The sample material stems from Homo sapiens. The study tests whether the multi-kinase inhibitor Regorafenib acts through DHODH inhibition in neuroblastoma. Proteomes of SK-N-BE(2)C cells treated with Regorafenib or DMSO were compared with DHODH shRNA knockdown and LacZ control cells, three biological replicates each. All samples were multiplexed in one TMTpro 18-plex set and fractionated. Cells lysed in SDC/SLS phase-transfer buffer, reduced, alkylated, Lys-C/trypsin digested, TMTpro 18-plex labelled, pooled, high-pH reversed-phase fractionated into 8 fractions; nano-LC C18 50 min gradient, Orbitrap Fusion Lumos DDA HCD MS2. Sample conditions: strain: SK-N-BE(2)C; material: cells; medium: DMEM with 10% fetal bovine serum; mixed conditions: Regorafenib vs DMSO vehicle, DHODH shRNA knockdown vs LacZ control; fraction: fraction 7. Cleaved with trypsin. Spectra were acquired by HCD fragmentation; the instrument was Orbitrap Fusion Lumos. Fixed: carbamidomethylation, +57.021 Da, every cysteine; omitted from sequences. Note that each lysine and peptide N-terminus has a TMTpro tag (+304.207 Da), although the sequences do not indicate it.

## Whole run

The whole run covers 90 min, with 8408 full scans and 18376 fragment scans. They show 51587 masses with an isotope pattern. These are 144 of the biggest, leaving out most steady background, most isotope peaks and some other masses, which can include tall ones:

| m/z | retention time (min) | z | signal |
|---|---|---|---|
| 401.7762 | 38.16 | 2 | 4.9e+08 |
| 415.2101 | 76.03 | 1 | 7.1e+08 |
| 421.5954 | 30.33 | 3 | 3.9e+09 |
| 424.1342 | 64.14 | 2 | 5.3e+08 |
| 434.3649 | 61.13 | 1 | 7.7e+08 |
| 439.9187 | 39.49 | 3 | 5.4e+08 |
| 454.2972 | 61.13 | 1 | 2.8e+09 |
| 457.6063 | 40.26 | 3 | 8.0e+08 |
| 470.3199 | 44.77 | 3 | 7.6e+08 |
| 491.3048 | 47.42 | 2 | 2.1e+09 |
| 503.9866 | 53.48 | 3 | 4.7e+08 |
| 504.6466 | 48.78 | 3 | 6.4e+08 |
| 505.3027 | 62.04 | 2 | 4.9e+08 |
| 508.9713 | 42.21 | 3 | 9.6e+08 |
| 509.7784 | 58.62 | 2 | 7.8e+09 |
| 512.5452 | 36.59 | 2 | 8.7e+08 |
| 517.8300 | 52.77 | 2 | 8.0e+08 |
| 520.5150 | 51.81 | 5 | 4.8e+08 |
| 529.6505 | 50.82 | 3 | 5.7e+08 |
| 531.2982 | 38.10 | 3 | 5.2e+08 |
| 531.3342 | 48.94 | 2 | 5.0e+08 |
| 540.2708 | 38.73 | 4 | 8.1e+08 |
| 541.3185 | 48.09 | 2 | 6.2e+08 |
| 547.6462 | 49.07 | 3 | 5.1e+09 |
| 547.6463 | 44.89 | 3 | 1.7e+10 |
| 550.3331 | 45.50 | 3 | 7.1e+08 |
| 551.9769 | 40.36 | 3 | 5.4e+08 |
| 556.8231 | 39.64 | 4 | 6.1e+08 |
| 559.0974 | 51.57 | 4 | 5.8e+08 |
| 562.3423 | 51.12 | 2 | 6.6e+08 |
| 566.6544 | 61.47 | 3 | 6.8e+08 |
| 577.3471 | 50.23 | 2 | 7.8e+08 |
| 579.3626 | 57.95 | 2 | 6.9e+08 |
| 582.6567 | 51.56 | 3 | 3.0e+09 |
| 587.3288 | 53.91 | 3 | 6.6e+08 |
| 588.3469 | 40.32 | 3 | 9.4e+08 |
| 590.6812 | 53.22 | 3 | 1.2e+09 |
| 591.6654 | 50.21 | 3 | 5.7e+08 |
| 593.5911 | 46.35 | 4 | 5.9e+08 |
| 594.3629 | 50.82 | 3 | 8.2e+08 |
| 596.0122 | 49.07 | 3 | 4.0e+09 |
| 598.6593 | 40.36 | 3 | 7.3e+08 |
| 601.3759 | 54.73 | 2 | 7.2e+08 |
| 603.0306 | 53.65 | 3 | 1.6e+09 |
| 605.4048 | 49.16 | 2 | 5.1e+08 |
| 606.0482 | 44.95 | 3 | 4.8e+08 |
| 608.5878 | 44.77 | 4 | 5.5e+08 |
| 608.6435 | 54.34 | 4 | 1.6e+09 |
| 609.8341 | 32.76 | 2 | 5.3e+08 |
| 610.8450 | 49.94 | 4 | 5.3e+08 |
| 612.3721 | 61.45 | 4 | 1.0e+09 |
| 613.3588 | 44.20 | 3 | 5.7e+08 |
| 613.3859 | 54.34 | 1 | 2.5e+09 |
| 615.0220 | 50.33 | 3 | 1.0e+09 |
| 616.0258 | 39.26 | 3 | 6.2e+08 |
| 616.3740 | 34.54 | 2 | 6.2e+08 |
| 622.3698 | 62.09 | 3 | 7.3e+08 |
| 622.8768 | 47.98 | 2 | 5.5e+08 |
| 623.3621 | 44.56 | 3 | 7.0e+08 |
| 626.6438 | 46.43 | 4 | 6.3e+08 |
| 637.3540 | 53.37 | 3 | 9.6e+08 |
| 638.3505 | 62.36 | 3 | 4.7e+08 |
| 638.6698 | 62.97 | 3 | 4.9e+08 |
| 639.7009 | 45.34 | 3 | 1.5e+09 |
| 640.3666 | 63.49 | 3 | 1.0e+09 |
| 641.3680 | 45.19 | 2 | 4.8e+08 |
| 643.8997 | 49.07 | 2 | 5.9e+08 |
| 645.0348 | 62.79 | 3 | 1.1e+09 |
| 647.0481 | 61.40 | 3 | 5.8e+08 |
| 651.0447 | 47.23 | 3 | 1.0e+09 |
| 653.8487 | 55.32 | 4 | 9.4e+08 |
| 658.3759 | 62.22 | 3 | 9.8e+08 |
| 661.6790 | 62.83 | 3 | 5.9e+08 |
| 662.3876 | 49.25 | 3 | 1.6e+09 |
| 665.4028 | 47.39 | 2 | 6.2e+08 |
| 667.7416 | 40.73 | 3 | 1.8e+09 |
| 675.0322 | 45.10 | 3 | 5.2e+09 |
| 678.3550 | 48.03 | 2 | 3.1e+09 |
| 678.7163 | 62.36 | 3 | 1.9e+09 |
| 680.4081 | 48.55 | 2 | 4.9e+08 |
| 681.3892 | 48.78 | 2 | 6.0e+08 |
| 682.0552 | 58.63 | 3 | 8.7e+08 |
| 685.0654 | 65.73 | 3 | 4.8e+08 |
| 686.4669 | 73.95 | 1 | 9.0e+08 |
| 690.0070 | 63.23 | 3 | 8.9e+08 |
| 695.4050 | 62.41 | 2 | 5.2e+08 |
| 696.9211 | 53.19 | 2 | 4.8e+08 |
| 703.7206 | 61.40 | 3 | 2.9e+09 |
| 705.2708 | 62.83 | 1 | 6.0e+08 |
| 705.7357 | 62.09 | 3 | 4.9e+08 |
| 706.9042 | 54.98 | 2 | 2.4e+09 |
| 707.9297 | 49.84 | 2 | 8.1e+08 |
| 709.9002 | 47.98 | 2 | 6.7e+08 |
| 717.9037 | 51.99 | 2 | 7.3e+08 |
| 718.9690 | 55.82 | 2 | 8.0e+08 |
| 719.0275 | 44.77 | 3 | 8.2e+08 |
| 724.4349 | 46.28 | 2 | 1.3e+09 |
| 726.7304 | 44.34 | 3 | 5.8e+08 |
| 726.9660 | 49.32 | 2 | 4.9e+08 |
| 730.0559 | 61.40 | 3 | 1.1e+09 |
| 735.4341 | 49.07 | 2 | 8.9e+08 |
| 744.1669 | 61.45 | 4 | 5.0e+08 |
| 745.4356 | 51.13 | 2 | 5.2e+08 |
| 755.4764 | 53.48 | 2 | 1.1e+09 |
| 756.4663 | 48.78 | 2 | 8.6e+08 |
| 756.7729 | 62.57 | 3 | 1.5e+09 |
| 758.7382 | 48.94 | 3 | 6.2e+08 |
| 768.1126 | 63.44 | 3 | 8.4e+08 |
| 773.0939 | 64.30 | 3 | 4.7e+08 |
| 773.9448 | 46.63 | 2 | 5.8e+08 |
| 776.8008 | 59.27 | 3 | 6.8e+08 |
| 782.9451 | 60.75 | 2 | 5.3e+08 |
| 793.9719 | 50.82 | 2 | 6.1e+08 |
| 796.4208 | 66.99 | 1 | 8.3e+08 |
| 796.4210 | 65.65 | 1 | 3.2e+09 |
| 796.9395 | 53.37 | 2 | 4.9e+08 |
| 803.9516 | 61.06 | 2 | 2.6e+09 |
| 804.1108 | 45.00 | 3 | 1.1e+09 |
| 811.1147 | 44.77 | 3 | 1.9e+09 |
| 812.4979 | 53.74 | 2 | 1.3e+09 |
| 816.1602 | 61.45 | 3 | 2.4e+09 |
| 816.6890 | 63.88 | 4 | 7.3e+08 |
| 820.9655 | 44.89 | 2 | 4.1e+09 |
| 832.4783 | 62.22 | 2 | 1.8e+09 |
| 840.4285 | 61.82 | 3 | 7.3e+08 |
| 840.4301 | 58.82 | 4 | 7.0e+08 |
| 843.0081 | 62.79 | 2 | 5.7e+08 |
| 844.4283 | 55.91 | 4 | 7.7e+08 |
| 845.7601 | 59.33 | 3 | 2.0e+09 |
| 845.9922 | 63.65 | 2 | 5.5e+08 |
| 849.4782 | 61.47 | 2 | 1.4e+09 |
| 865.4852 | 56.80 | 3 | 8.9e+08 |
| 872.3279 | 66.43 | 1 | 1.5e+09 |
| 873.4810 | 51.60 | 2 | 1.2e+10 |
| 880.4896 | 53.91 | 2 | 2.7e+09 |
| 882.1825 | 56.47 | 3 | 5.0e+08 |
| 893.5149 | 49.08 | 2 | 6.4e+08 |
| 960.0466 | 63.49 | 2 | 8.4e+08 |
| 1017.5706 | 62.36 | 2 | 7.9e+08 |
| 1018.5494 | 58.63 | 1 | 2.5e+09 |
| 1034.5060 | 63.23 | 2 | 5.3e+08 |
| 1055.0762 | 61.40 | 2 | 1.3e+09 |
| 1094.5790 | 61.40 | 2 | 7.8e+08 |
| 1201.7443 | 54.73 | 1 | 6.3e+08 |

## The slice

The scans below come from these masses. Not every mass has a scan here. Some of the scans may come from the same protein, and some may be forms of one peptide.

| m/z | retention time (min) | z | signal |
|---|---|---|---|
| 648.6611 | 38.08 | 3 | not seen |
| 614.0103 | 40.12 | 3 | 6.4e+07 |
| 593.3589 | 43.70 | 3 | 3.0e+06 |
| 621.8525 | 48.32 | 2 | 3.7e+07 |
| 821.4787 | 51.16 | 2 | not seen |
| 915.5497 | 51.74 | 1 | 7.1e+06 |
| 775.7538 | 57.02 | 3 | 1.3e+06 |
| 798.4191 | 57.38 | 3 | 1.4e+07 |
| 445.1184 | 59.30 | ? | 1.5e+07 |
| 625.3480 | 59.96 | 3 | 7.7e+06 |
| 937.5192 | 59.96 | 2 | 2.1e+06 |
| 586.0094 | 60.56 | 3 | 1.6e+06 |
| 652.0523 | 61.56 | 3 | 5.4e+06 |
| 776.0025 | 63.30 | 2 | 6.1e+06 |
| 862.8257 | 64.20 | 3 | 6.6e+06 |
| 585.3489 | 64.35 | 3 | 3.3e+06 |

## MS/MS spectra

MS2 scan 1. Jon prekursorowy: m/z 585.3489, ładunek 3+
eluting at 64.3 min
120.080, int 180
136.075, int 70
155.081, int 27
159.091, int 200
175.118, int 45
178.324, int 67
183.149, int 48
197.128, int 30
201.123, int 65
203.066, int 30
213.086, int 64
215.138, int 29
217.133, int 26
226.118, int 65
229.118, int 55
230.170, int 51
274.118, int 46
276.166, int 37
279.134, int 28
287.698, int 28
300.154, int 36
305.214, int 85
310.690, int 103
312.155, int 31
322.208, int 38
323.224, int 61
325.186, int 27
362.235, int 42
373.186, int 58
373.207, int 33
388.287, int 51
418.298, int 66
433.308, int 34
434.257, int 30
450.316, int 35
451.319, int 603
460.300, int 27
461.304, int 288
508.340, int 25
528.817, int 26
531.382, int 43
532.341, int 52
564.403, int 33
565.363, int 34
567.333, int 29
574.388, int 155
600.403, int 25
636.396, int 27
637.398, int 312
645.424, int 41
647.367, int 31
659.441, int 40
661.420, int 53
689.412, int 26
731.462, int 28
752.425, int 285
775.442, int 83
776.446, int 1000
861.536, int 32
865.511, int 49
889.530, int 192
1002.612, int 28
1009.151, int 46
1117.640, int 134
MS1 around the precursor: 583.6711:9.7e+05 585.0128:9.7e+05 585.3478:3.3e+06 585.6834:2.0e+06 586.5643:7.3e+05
Proposed sequence: GVISDILDWK - 99%
Peak annotations:
| m/z | ion |
|---|---|
| 451.319 | y1 +K |
| 637.398 | y2 +W |
| 752.425 | y3 +D |
| 865.511 | y4 +L |
| 647.367 | y8++ |
| 362.235 | b1 +G |
| 461.304 | b2 +V |
| 574.388 | b3 +I |
| 661.420 | b4 +S |
| 776.446 | b5 +D |
| 889.530 | b6 +I |
| 1002.612 | b7 +L |
| 1117.640 | b8 +D |
| 310.690 | y2-NH3++ |
| 433.308 | a2 |
| 861.536 | a6 |
| 201.123 | int IS |
| 203.066 | int SD |
| 229.118 | int DI |
| 159.091 | immonium W |
| 305.214 | cleaved tag |

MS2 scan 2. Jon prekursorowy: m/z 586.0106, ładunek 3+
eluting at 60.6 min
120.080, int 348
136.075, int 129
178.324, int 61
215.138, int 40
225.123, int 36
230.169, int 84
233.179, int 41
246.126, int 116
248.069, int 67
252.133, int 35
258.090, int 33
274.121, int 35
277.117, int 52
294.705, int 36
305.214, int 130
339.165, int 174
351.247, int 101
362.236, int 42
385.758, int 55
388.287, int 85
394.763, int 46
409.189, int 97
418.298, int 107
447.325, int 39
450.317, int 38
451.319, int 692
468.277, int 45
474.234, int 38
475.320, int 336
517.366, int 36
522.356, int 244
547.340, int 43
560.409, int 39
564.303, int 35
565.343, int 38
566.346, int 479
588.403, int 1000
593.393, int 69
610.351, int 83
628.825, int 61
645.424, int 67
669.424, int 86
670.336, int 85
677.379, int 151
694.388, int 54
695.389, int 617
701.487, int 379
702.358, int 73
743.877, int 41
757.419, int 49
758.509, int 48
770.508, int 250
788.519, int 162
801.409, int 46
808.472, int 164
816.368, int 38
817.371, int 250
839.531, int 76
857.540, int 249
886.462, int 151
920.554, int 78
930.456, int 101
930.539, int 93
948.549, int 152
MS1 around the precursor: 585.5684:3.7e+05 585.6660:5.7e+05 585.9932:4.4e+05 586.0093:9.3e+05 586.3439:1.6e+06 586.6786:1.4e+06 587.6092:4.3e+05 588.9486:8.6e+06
Proposed sequence: GLLLSCIEDK - 99%
Peak annotations:
| m/z | ion |
|---|---|
| 451.319 | y1 +K |
| 566.346 | y2 +D |
| 695.389 | y3 +E |
| 808.472 | y4 +I |
| 362.236 | b1 +G |
| 475.320 | b2 +L |
| 588.403 | b3 +L |
| 701.487 | b4 +L |
| 788.519 | b5 +S |
| 948.549 | b6 +C |
| 677.379 | y3-H2O |
| 770.508 | b5-H2O |
| 930.539 | b6-H2O |
| 447.325 | a2 |
| 560.409 | a3 |
| 920.554 | a6 |
| 246.126 | int CI-CO |
| 248.069 | int SC |
| 274.121 | int CI |
| 305.214 | cleaved tag |

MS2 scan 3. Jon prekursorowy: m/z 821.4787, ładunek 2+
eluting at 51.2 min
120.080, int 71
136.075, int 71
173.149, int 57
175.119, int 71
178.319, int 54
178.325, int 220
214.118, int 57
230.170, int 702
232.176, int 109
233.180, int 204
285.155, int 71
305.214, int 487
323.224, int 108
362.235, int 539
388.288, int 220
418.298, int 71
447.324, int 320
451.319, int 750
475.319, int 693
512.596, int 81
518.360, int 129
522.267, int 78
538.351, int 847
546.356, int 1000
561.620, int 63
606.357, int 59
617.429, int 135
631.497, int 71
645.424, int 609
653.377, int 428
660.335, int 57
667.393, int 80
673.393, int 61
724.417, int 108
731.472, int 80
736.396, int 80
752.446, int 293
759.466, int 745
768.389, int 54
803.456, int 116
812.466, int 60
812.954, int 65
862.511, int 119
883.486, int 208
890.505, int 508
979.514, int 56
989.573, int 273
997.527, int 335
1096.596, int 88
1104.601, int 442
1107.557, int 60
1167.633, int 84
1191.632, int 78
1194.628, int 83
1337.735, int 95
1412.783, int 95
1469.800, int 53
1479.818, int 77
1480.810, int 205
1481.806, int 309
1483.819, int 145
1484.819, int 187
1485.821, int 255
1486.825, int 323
Proposed sequence: GLAVNMVDSK - 99%
Peak annotations:
| m/z | ion |
|---|---|
| 451.319 | y1 +K |
| 538.351 | y2 +S |
| 653.377 | y3 +D |
| 752.446 | y4 +V |
| 883.486 | y5 +M |
| 997.527 | y6 +N |
| 1096.596 | y7 +V |
| 1167.633 | y8 +A |
| 362.235 | b1 +G |
| 475.319 | b2 +L |
| 546.356 | b3 +A |
| 645.424 | b4 +V |
| 759.466 | b5 +N |
| 890.505 | b6 +M |
| 989.573 | b7 +V |
| 1104.601 | b8 +D |
| 1191.632 | b9 +S |
| 979.514 | y6-H2O |
| 447.324 | a2 |
| 518.360 | a3 |
| 617.429 | a4 |
| 731.472 | a5 |
| 862.511 | a6 |
| 812.466 | precursor-H2O++ |
| 214.118 | int VN |
| 285.155 | int AVN |
| 305.214 | cleaved tag |

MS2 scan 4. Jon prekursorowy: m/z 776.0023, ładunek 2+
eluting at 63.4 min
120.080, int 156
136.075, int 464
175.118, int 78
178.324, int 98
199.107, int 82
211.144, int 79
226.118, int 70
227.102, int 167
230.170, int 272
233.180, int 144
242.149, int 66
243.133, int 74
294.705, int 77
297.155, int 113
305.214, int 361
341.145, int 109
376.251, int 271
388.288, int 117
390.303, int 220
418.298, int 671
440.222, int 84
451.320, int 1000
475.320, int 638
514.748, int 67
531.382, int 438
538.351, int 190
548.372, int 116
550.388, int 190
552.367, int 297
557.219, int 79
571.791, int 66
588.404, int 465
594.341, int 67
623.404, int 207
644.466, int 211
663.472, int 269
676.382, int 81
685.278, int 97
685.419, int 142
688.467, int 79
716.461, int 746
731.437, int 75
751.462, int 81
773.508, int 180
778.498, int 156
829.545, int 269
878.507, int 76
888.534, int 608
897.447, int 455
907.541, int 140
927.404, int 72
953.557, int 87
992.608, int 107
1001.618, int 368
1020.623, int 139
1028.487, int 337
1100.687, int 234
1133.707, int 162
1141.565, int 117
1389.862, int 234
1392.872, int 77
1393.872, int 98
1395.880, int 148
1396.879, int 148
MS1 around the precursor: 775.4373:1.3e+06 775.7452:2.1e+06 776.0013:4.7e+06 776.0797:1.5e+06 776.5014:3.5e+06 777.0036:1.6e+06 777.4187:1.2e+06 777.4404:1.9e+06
Proposed sequence: LLLEDLVK - 99%
Peak annotations:
| m/z | ion |
|---|---|
| 451.320 | y1 +K |
| 550.388 | y2 +V |
| 663.472 | y3 +L |
| 778.498 | y4 +D |
| 907.541 | y5 +E |
| 1020.623 | y6 +L |
| 1133.707 | y7 +L |
| 418.298 | b1 +L |
| 531.382 | b2 +L |
| 644.466 | b3 +L |
| 773.508 | b4 +E |
| 888.534 | b5 +D |
| 1001.618 | b6 +L |
| 1100.687 | b7 +V |
| 390.303 | a1 |
| 305.214 | cleaved tag |

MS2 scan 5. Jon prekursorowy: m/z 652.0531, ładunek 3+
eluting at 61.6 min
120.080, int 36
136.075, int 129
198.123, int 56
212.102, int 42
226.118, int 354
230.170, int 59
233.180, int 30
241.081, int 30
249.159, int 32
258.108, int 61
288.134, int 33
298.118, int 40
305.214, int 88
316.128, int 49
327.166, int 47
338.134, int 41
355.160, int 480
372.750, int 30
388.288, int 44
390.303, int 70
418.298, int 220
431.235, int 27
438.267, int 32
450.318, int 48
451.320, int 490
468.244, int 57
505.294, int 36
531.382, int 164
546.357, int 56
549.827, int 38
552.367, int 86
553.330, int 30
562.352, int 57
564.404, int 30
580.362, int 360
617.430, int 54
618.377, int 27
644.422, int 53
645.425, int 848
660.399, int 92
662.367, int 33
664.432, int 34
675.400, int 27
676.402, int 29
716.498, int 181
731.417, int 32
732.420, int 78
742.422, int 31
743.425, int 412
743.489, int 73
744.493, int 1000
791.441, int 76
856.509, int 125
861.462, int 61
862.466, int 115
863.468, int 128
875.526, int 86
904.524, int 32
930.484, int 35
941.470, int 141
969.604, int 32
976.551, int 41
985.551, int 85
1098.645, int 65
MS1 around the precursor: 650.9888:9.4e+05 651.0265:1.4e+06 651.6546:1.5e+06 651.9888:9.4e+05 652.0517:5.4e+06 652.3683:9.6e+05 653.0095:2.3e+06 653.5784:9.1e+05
Proposed sequence: ILNVPQELYEK - 99%
Peak annotations:
| m/z | ion |
|---|---|
| 451.320 | y1 +K |
| 580.362 | y2 +E |
| 743.425 | y3 +Y |
| 856.509 | y4 +L |
| 985.551 | y5 +E |
| 418.298 | b1 +I |
| 531.382 | b2 +L |
| 645.425 | b3 +N |
| 744.493 | b4 +V |
| 969.604 | b6 +PQ |
| 1098.645 | b7 +E |
| 562.352 | y2-H2O |
| 390.303 | a1 |
| 617.430 | a3 |
| 716.498 | a4 |
| 198.123 | int PQ-CO |
| 226.118 | int PQ |
| 258.108 | int QE |
| 355.160 | int PQE |
| 468.244 | int PQEL |
| 136.075 | immonium Y |
| 305.214 | cleaved tag |

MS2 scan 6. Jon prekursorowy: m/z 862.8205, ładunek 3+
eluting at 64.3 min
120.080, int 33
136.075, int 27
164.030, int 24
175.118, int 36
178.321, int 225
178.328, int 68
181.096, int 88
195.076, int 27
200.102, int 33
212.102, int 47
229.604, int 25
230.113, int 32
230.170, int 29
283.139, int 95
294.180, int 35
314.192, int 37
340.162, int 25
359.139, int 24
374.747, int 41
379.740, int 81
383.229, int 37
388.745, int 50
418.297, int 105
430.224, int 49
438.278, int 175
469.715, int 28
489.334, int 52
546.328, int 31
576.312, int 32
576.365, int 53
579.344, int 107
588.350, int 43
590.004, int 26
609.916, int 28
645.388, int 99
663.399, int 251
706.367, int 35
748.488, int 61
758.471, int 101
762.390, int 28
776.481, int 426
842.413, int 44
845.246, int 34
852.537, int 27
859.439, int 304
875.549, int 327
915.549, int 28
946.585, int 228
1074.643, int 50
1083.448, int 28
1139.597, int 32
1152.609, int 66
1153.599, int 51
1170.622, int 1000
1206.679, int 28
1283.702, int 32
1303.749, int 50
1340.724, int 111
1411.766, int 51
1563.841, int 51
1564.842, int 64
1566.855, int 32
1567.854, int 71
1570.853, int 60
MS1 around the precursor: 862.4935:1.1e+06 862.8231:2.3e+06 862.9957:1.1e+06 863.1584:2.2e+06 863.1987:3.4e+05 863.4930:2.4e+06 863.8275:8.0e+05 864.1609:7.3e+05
Proposed sequence: IASSIVAQTAGIPTLPWSGSGLR - 99%
Peak annotations:
| m/z | ion |
|---|---|
| 175.118 | y1 +R |
| 576.312 | y6 |
| 762.390 | y7 +W |
| 859.439 | y8 +P |
| 430.224 | y8++ |
| 1170.622 | y11 +PTL |
| 1283.702 | y12 +I |
| 1340.724 | y13 +G |
| 1411.766 | y14 +A |
| 418.297 | b1 +I |
| 489.334 | b2 +A |
| 576.365 | b3 +S |
| 663.399 | b4 +S |
| 776.481 | b5 +I |
| 875.549 | b6 +V |
| 946.585 | b7 +A |
| 1074.643 | b8 +Q |
| 1303.749 | b11 +TAG |
| 842.413 | y8-NH3 |
| 1152.609 | y11-H2O |
| 1153.599 | y11-NH3 |
| 645.388 | b4-H2O |
| 758.471 | b5-H2O |
| 748.488 | a5 |
| 200.102 | int AQ |
| 212.102 | int QT-H2O |
| 230.113 | int QT |

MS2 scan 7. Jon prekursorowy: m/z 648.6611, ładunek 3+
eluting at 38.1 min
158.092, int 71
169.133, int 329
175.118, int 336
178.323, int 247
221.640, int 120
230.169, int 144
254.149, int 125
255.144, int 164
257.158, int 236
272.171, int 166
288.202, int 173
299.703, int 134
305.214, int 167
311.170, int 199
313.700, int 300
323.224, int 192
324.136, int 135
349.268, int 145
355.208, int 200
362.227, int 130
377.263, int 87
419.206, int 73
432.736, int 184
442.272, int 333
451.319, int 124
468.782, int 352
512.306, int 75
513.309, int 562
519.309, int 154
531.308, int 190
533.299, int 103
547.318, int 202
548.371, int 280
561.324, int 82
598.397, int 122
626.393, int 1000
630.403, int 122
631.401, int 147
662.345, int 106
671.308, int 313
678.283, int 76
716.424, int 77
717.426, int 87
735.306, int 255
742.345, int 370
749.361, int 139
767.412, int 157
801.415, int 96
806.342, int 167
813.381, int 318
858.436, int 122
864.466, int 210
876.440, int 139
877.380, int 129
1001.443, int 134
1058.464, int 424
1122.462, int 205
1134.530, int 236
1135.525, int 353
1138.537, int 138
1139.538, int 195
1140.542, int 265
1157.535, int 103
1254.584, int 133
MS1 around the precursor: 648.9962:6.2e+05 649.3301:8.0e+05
Proposed sequence: HALPVGGMAAGSGDM(ox)PR - 99%
Peak annotations:
| m/z | ion |
|---|---|
| 175.118 | y1 +R |
| 272.171 | y2 +P |
| 419.206 | y3 +M(ox) |
| 678.283 | y6 +SGD |
| 735.306 | y7 +G |
| 806.342 | y8 +A |
| 877.380 | y9 +A |
| 1122.462 | y12 +GGM |
| 442.272 | b1 +H |
| 221.640 | b1++ |
| 513.309 | b2 +A |
| 257.158 | b2++ |
| 626.393 | b3 +L |
| 313.700 | b3++ |
| 362.227 | b4++ +P |
| 468.782 | b7++ +VGG |
| 158.092 | y1-NH3 |
| 255.144 | y2-NH3 |
| 355.208 | y3-CH4SO |
| 671.308 | y7-CH4SO |
| 742.345 | y8-CH4SO |
| 813.381 | y9-CH4SO |
| 1001.443 | y11-CH4SO |
| 1058.464 | y12-CH4SO |
| 1157.535 | y13-CH4SO |
| 1254.584 | y14-CH4SO |
| 598.397 | a3 |
| 254.149 | int PVG |
| 311.170 | int PVGG |
| 305.214 | cleaved tag |

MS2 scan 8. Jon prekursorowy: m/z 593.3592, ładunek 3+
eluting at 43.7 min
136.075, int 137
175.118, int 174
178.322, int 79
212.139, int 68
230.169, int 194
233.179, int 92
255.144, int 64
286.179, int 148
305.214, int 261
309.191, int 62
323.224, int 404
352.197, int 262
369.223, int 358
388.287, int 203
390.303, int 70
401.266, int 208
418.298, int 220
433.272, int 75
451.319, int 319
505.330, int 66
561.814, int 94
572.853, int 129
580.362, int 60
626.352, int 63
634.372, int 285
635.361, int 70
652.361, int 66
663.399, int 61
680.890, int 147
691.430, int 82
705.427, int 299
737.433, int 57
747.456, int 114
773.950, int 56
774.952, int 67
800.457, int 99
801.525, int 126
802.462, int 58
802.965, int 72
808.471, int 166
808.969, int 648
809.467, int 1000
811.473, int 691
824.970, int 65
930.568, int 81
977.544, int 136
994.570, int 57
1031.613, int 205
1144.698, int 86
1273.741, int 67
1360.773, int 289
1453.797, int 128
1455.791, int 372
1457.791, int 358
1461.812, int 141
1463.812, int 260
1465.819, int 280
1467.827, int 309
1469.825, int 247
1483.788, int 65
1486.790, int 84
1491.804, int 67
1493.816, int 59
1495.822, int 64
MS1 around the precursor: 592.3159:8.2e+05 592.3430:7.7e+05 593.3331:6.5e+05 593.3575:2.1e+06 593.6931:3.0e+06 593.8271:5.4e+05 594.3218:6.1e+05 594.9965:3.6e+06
Proposed sequence: LSEITEKPPR - 99%
Peak annotations:
| m/z | ion |
|---|---|
| 175.118 | y1 +R |
| 369.223 | y3 +PP |
| 801.525 | y4 +K |
| 401.266 | y4++ |
| 930.568 | y5 +E |
| 1031.613 | y6 +T |
| 1144.698 | y7 +I |
| 572.853 | y7++ |
| 1273.741 | y8 +E |
| 1360.773 | y9 +S |
| 680.890 | y9++ |
| 418.298 | b1 +L |
| 505.330 | b2 +S |
| 634.372 | b3 +E |
| 747.456 | b4 +I |
| 977.544 | b6 +TE |
| 705.427 | b7++ +K |
| 255.144 | y2-NH3 |
| 352.197 | y3-NH3 |
| 390.303 | a1 |
| 663.399 | int TEK |
| 305.214 | cleaved tag |

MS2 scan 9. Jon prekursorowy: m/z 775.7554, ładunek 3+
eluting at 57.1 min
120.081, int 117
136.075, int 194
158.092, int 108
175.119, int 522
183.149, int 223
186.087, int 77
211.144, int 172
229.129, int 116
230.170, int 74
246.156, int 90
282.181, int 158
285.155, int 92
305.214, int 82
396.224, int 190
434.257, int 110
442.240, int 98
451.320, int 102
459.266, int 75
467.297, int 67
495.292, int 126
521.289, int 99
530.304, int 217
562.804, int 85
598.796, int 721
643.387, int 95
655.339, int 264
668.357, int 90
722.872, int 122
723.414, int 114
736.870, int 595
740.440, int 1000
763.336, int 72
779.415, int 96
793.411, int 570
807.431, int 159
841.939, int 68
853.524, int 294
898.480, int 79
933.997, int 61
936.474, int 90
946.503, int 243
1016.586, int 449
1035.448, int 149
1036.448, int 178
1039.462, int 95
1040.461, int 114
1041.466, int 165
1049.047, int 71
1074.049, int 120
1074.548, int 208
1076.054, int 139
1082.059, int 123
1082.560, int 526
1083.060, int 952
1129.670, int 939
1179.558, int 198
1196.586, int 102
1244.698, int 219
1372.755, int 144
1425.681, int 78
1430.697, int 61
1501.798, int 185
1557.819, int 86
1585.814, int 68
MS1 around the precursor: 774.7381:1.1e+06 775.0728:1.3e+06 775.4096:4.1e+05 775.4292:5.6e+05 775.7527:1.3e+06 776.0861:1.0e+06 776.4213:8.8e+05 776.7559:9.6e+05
Proposed sequence: ESFREQDIYLPIANVAR - 99%
Peak annotations:
| m/z | ion |
|---|---|
| 175.119 | y1 +R |
| 246.156 | y2 +A |
| 459.266 | y4 +NV |
| 530.304 | y5 +A |
| 643.387 | y6 +I |
| 740.440 | y7 +P |
| 853.524 | y8 +L |
| 1016.586 | y9 +Y |
| 1129.670 | y10 +I |
| 1244.698 | y11 +D |
| 1372.755 | y12 +Q |
| 1501.798 | y13 +E |
| 946.503 | y16++ +SFR |
| 434.257 | b1 +E |
| 521.289 | b2 +S |
| 668.357 | b3 +F |
| 1196.586 | b7 |
| 598.796 | b7++ |
| 655.339 | b8++ +I |
| 736.870 | b9++ +Y |
| 1585.814 | b10 +L |
| 793.411 | b10++ |
| 841.939 | b11++ +P |
| 898.480 | b12++ +I |
| 933.997 | b13++ +A |
| 158.092 | y1-NH3 |
| 229.129 | y2-NH3 |
| 442.240 | y4-NH3 |
| 723.414 | y7-NH3 |
| 807.431 | b4-NH3 |
| 936.474 | b5-NH3 |
| 1179.558 | b7-NH3 |
| 1557.819 | a10 |
| 183.149 | int LP-CO |
| 186.087 | int AN |
| 211.144 | int LP |
| 282.181 | int PIA |
| 285.155 | int ANV |
| 396.224 | int PIAN |
| 495.292 | int PIANV |
| 120.081 | immonium F |
| 136.075 | immonium Y |
| 305.214 | cleaved tag |

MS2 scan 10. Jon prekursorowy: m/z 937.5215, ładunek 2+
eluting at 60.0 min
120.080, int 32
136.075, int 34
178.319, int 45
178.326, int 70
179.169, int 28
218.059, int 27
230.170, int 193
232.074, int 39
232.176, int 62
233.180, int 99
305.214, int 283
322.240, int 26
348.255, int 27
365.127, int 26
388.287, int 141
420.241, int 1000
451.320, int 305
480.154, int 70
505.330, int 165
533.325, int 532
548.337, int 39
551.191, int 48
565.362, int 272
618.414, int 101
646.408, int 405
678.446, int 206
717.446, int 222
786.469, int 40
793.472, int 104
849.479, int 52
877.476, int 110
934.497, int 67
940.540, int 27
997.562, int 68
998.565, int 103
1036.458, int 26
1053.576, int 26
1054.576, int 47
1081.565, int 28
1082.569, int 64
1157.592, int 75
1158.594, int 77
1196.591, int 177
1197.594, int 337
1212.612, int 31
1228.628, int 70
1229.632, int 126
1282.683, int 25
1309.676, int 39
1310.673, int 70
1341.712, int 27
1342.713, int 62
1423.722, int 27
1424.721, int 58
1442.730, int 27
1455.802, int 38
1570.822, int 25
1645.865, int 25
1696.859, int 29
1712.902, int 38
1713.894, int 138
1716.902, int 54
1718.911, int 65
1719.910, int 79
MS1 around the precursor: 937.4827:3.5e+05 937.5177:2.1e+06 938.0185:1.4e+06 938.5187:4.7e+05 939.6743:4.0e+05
Proposed sequence: DIIACGFDINK - 99%
Peak annotations:
| m/z | ion |
|---|---|
| 451.320 | y1 +K |
| 565.362 | y2 +N |
| 678.446 | y3 +I |
| 793.472 | y4 +D |
| 940.540 | y5 +F |
| 997.562 | y6 +G |
| 1157.592 | y7 +C |
| 1228.628 | y8 +A |
| 1341.712 | y9 +I |
| 420.241 | b1 +D |
| 533.325 | b2 +I |
| 646.408 | b3 +I |
| 717.446 | b4 +A |
| 877.476 | b5 +C |
| 934.497 | b6 +G |
| 1081.565 | b7 +F |
| 1196.591 | b8 +D |
| 1309.676 | b9 +I |
| 1423.722 | b10 +N |
| 548.337 | y2-NH3 |
| 505.330 | a2 |
| 618.414 | a3 |
| 849.479 | a5 |
| 1053.576 | a7 |
| 218.059 | int CG |
| 232.074 | int AC |
| 365.127 | int CGF |
| 480.154 | int CGFD |
| 120.080 | immonium F |
| 305.214 | cleaved tag |
| 1158.594 | y7 M+1 |

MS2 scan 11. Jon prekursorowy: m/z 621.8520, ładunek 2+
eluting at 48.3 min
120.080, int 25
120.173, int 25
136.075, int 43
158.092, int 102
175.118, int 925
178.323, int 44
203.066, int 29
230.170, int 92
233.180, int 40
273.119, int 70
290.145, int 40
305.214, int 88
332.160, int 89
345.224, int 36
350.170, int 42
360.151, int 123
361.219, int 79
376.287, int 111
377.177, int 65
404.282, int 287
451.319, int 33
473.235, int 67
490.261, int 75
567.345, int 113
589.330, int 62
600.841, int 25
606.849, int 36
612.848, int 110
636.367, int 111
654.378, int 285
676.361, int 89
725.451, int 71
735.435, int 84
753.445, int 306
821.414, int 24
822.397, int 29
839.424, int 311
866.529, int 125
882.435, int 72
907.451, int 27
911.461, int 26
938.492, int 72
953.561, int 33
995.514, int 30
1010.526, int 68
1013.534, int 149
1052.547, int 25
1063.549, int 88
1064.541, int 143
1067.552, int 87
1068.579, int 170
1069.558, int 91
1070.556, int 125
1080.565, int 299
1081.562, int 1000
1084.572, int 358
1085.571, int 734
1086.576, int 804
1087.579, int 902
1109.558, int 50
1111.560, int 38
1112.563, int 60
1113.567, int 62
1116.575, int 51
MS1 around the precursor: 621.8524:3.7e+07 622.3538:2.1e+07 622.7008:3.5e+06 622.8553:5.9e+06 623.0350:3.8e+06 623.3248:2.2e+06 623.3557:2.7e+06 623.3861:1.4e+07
Proposed sequence: VYSVLSDR - 99%
Peak annotations:
| m/z | ion |
|---|---|
| 175.118 | y1 +R |
| 290.145 | y2 +D |
| 377.177 | y3 +S |
| 490.261 | y4 +L |
| 589.330 | y5 +V |
| 676.361 | y6 +S |
| 839.424 | y7 +Y |
| 404.282 | b1 +V |
| 567.345 | b2 +Y |
| 654.378 | b3 +S |
| 753.445 | b4 +V |
| 866.529 | b5 +L |
| 953.561 | b6 +S |
| 1068.579 | b7 +D |
| 158.092 | y1-NH3 |
| 273.119 | y2-NH3 |
| 360.151 | y3-NH3 |
| 473.235 | y4-NH3 |
| 821.414 | y7-H2O |
| 822.397 | y7-NH3 |
| 636.367 | b3-H2O |
| 735.435 | b4-H2O |
| 376.287 | a1 |
| 725.451 | a4 |
| 612.848 | precursor-H2O++ |
| 332.160 | int YSV-H2O |
| 350.170 | int YSV |
| 136.075 | immonium Y |
| 305.214 | cleaved tag |

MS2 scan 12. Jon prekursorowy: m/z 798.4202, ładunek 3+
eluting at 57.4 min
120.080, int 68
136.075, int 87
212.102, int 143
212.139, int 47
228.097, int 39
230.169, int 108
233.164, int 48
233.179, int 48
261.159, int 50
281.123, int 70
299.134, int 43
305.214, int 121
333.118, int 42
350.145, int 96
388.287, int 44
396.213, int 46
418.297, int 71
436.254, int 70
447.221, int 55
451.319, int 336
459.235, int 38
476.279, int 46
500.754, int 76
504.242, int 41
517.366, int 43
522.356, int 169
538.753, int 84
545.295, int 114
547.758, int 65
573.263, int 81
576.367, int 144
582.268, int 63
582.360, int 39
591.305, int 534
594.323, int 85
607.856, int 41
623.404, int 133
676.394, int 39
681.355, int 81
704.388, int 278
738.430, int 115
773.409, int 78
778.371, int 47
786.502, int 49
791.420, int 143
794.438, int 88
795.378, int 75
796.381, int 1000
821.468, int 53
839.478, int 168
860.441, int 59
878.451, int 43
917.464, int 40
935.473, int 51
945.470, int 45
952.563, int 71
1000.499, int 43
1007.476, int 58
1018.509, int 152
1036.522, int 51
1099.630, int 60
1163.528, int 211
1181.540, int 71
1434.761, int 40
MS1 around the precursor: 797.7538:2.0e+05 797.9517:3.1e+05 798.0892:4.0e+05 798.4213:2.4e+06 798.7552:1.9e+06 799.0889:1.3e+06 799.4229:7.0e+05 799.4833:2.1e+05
Proposed sequence: MSASDPNSSIFLTDTAK - 99%
Peak annotations:
| m/z | ion |
|---|---|
| 451.319 | y1 +K |
| 522.356 | y2 +A |
| 623.404 | y3 +T |
| 738.430 | y4 +D |
| 839.478 | y5 +T |
| 952.563 | y6 +L |
| 1099.630 | y7 +F |
| 436.254 | b1 +M |
| 594.323 | b3 +SA |
| 681.355 | b4 +S |
| 796.381 | b5 +D |
| 1007.476 | b7 +PN |
| 1181.540 | b9 +SS |
| 821.468 | y5-H2O |
| 778.371 | b5-H2O |
| 1163.528 | b9-H2O |
| 212.102 | int PN |
| 233.164 | int IF-CO |
| 261.159 | int IF |
| 281.123 | int PNS-H2O |
| 299.134 | int PNS |
| 120.080 | immonium F |
| 305.214 | cleaved tag |

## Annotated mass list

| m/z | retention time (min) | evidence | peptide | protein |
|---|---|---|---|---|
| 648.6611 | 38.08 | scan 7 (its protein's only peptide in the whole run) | HALPVGGMAAGSGDM(ox)PR | TCP11L1 (rests on one peptide) |
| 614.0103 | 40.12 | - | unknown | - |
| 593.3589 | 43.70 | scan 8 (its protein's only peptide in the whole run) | LSEITEKPPR | SIRT1 (rests on one peptide) |
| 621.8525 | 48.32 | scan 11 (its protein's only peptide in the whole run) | VYSVLSDR | DNAJC9 (rests on one peptide) |
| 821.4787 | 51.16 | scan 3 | GLAVNMVDSK | DDX19A (or a close relative) |
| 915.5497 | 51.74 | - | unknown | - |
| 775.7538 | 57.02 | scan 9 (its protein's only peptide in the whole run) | ESFREQDIYLPIANVAR | NFYB (rests on one peptide) |
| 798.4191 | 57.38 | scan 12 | MSASDPNSSIFLTDTAK | WARS1 |
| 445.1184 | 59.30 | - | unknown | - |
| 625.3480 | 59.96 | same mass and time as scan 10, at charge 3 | DIIACGFDINK | WARS1 |
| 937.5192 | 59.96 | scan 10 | DIIACGFDINK | WARS1 |
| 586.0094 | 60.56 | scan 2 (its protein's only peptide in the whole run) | GLLLSCIEDK | BCKDHB (rests on one peptide) |
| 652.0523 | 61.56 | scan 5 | ILNVPQELYEK | ACACA |
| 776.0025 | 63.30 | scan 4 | LLLEDLVK | ACACA |
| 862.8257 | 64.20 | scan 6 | IASSIVAQTAGIPTLPWSGSGLR | ACACA |
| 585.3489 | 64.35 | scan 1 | GVISDILDWK | ACACA |

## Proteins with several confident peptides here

- Scans 1, 4, 5 and 6: 4 peptides of Acetyl-CoA carboxylase 1 (ACACA, Q13085). These scans cover residues 244-266, 278-288, 2200-2209 and 2222-2229 of its 2346 residues.
- Scans 10 and 12: 2 peptides of Tryptophan--tRNA ligase, cytoplasmic (WARS1, P23381). These scans cover residues 221-231 and 350-366 of its 471 residues.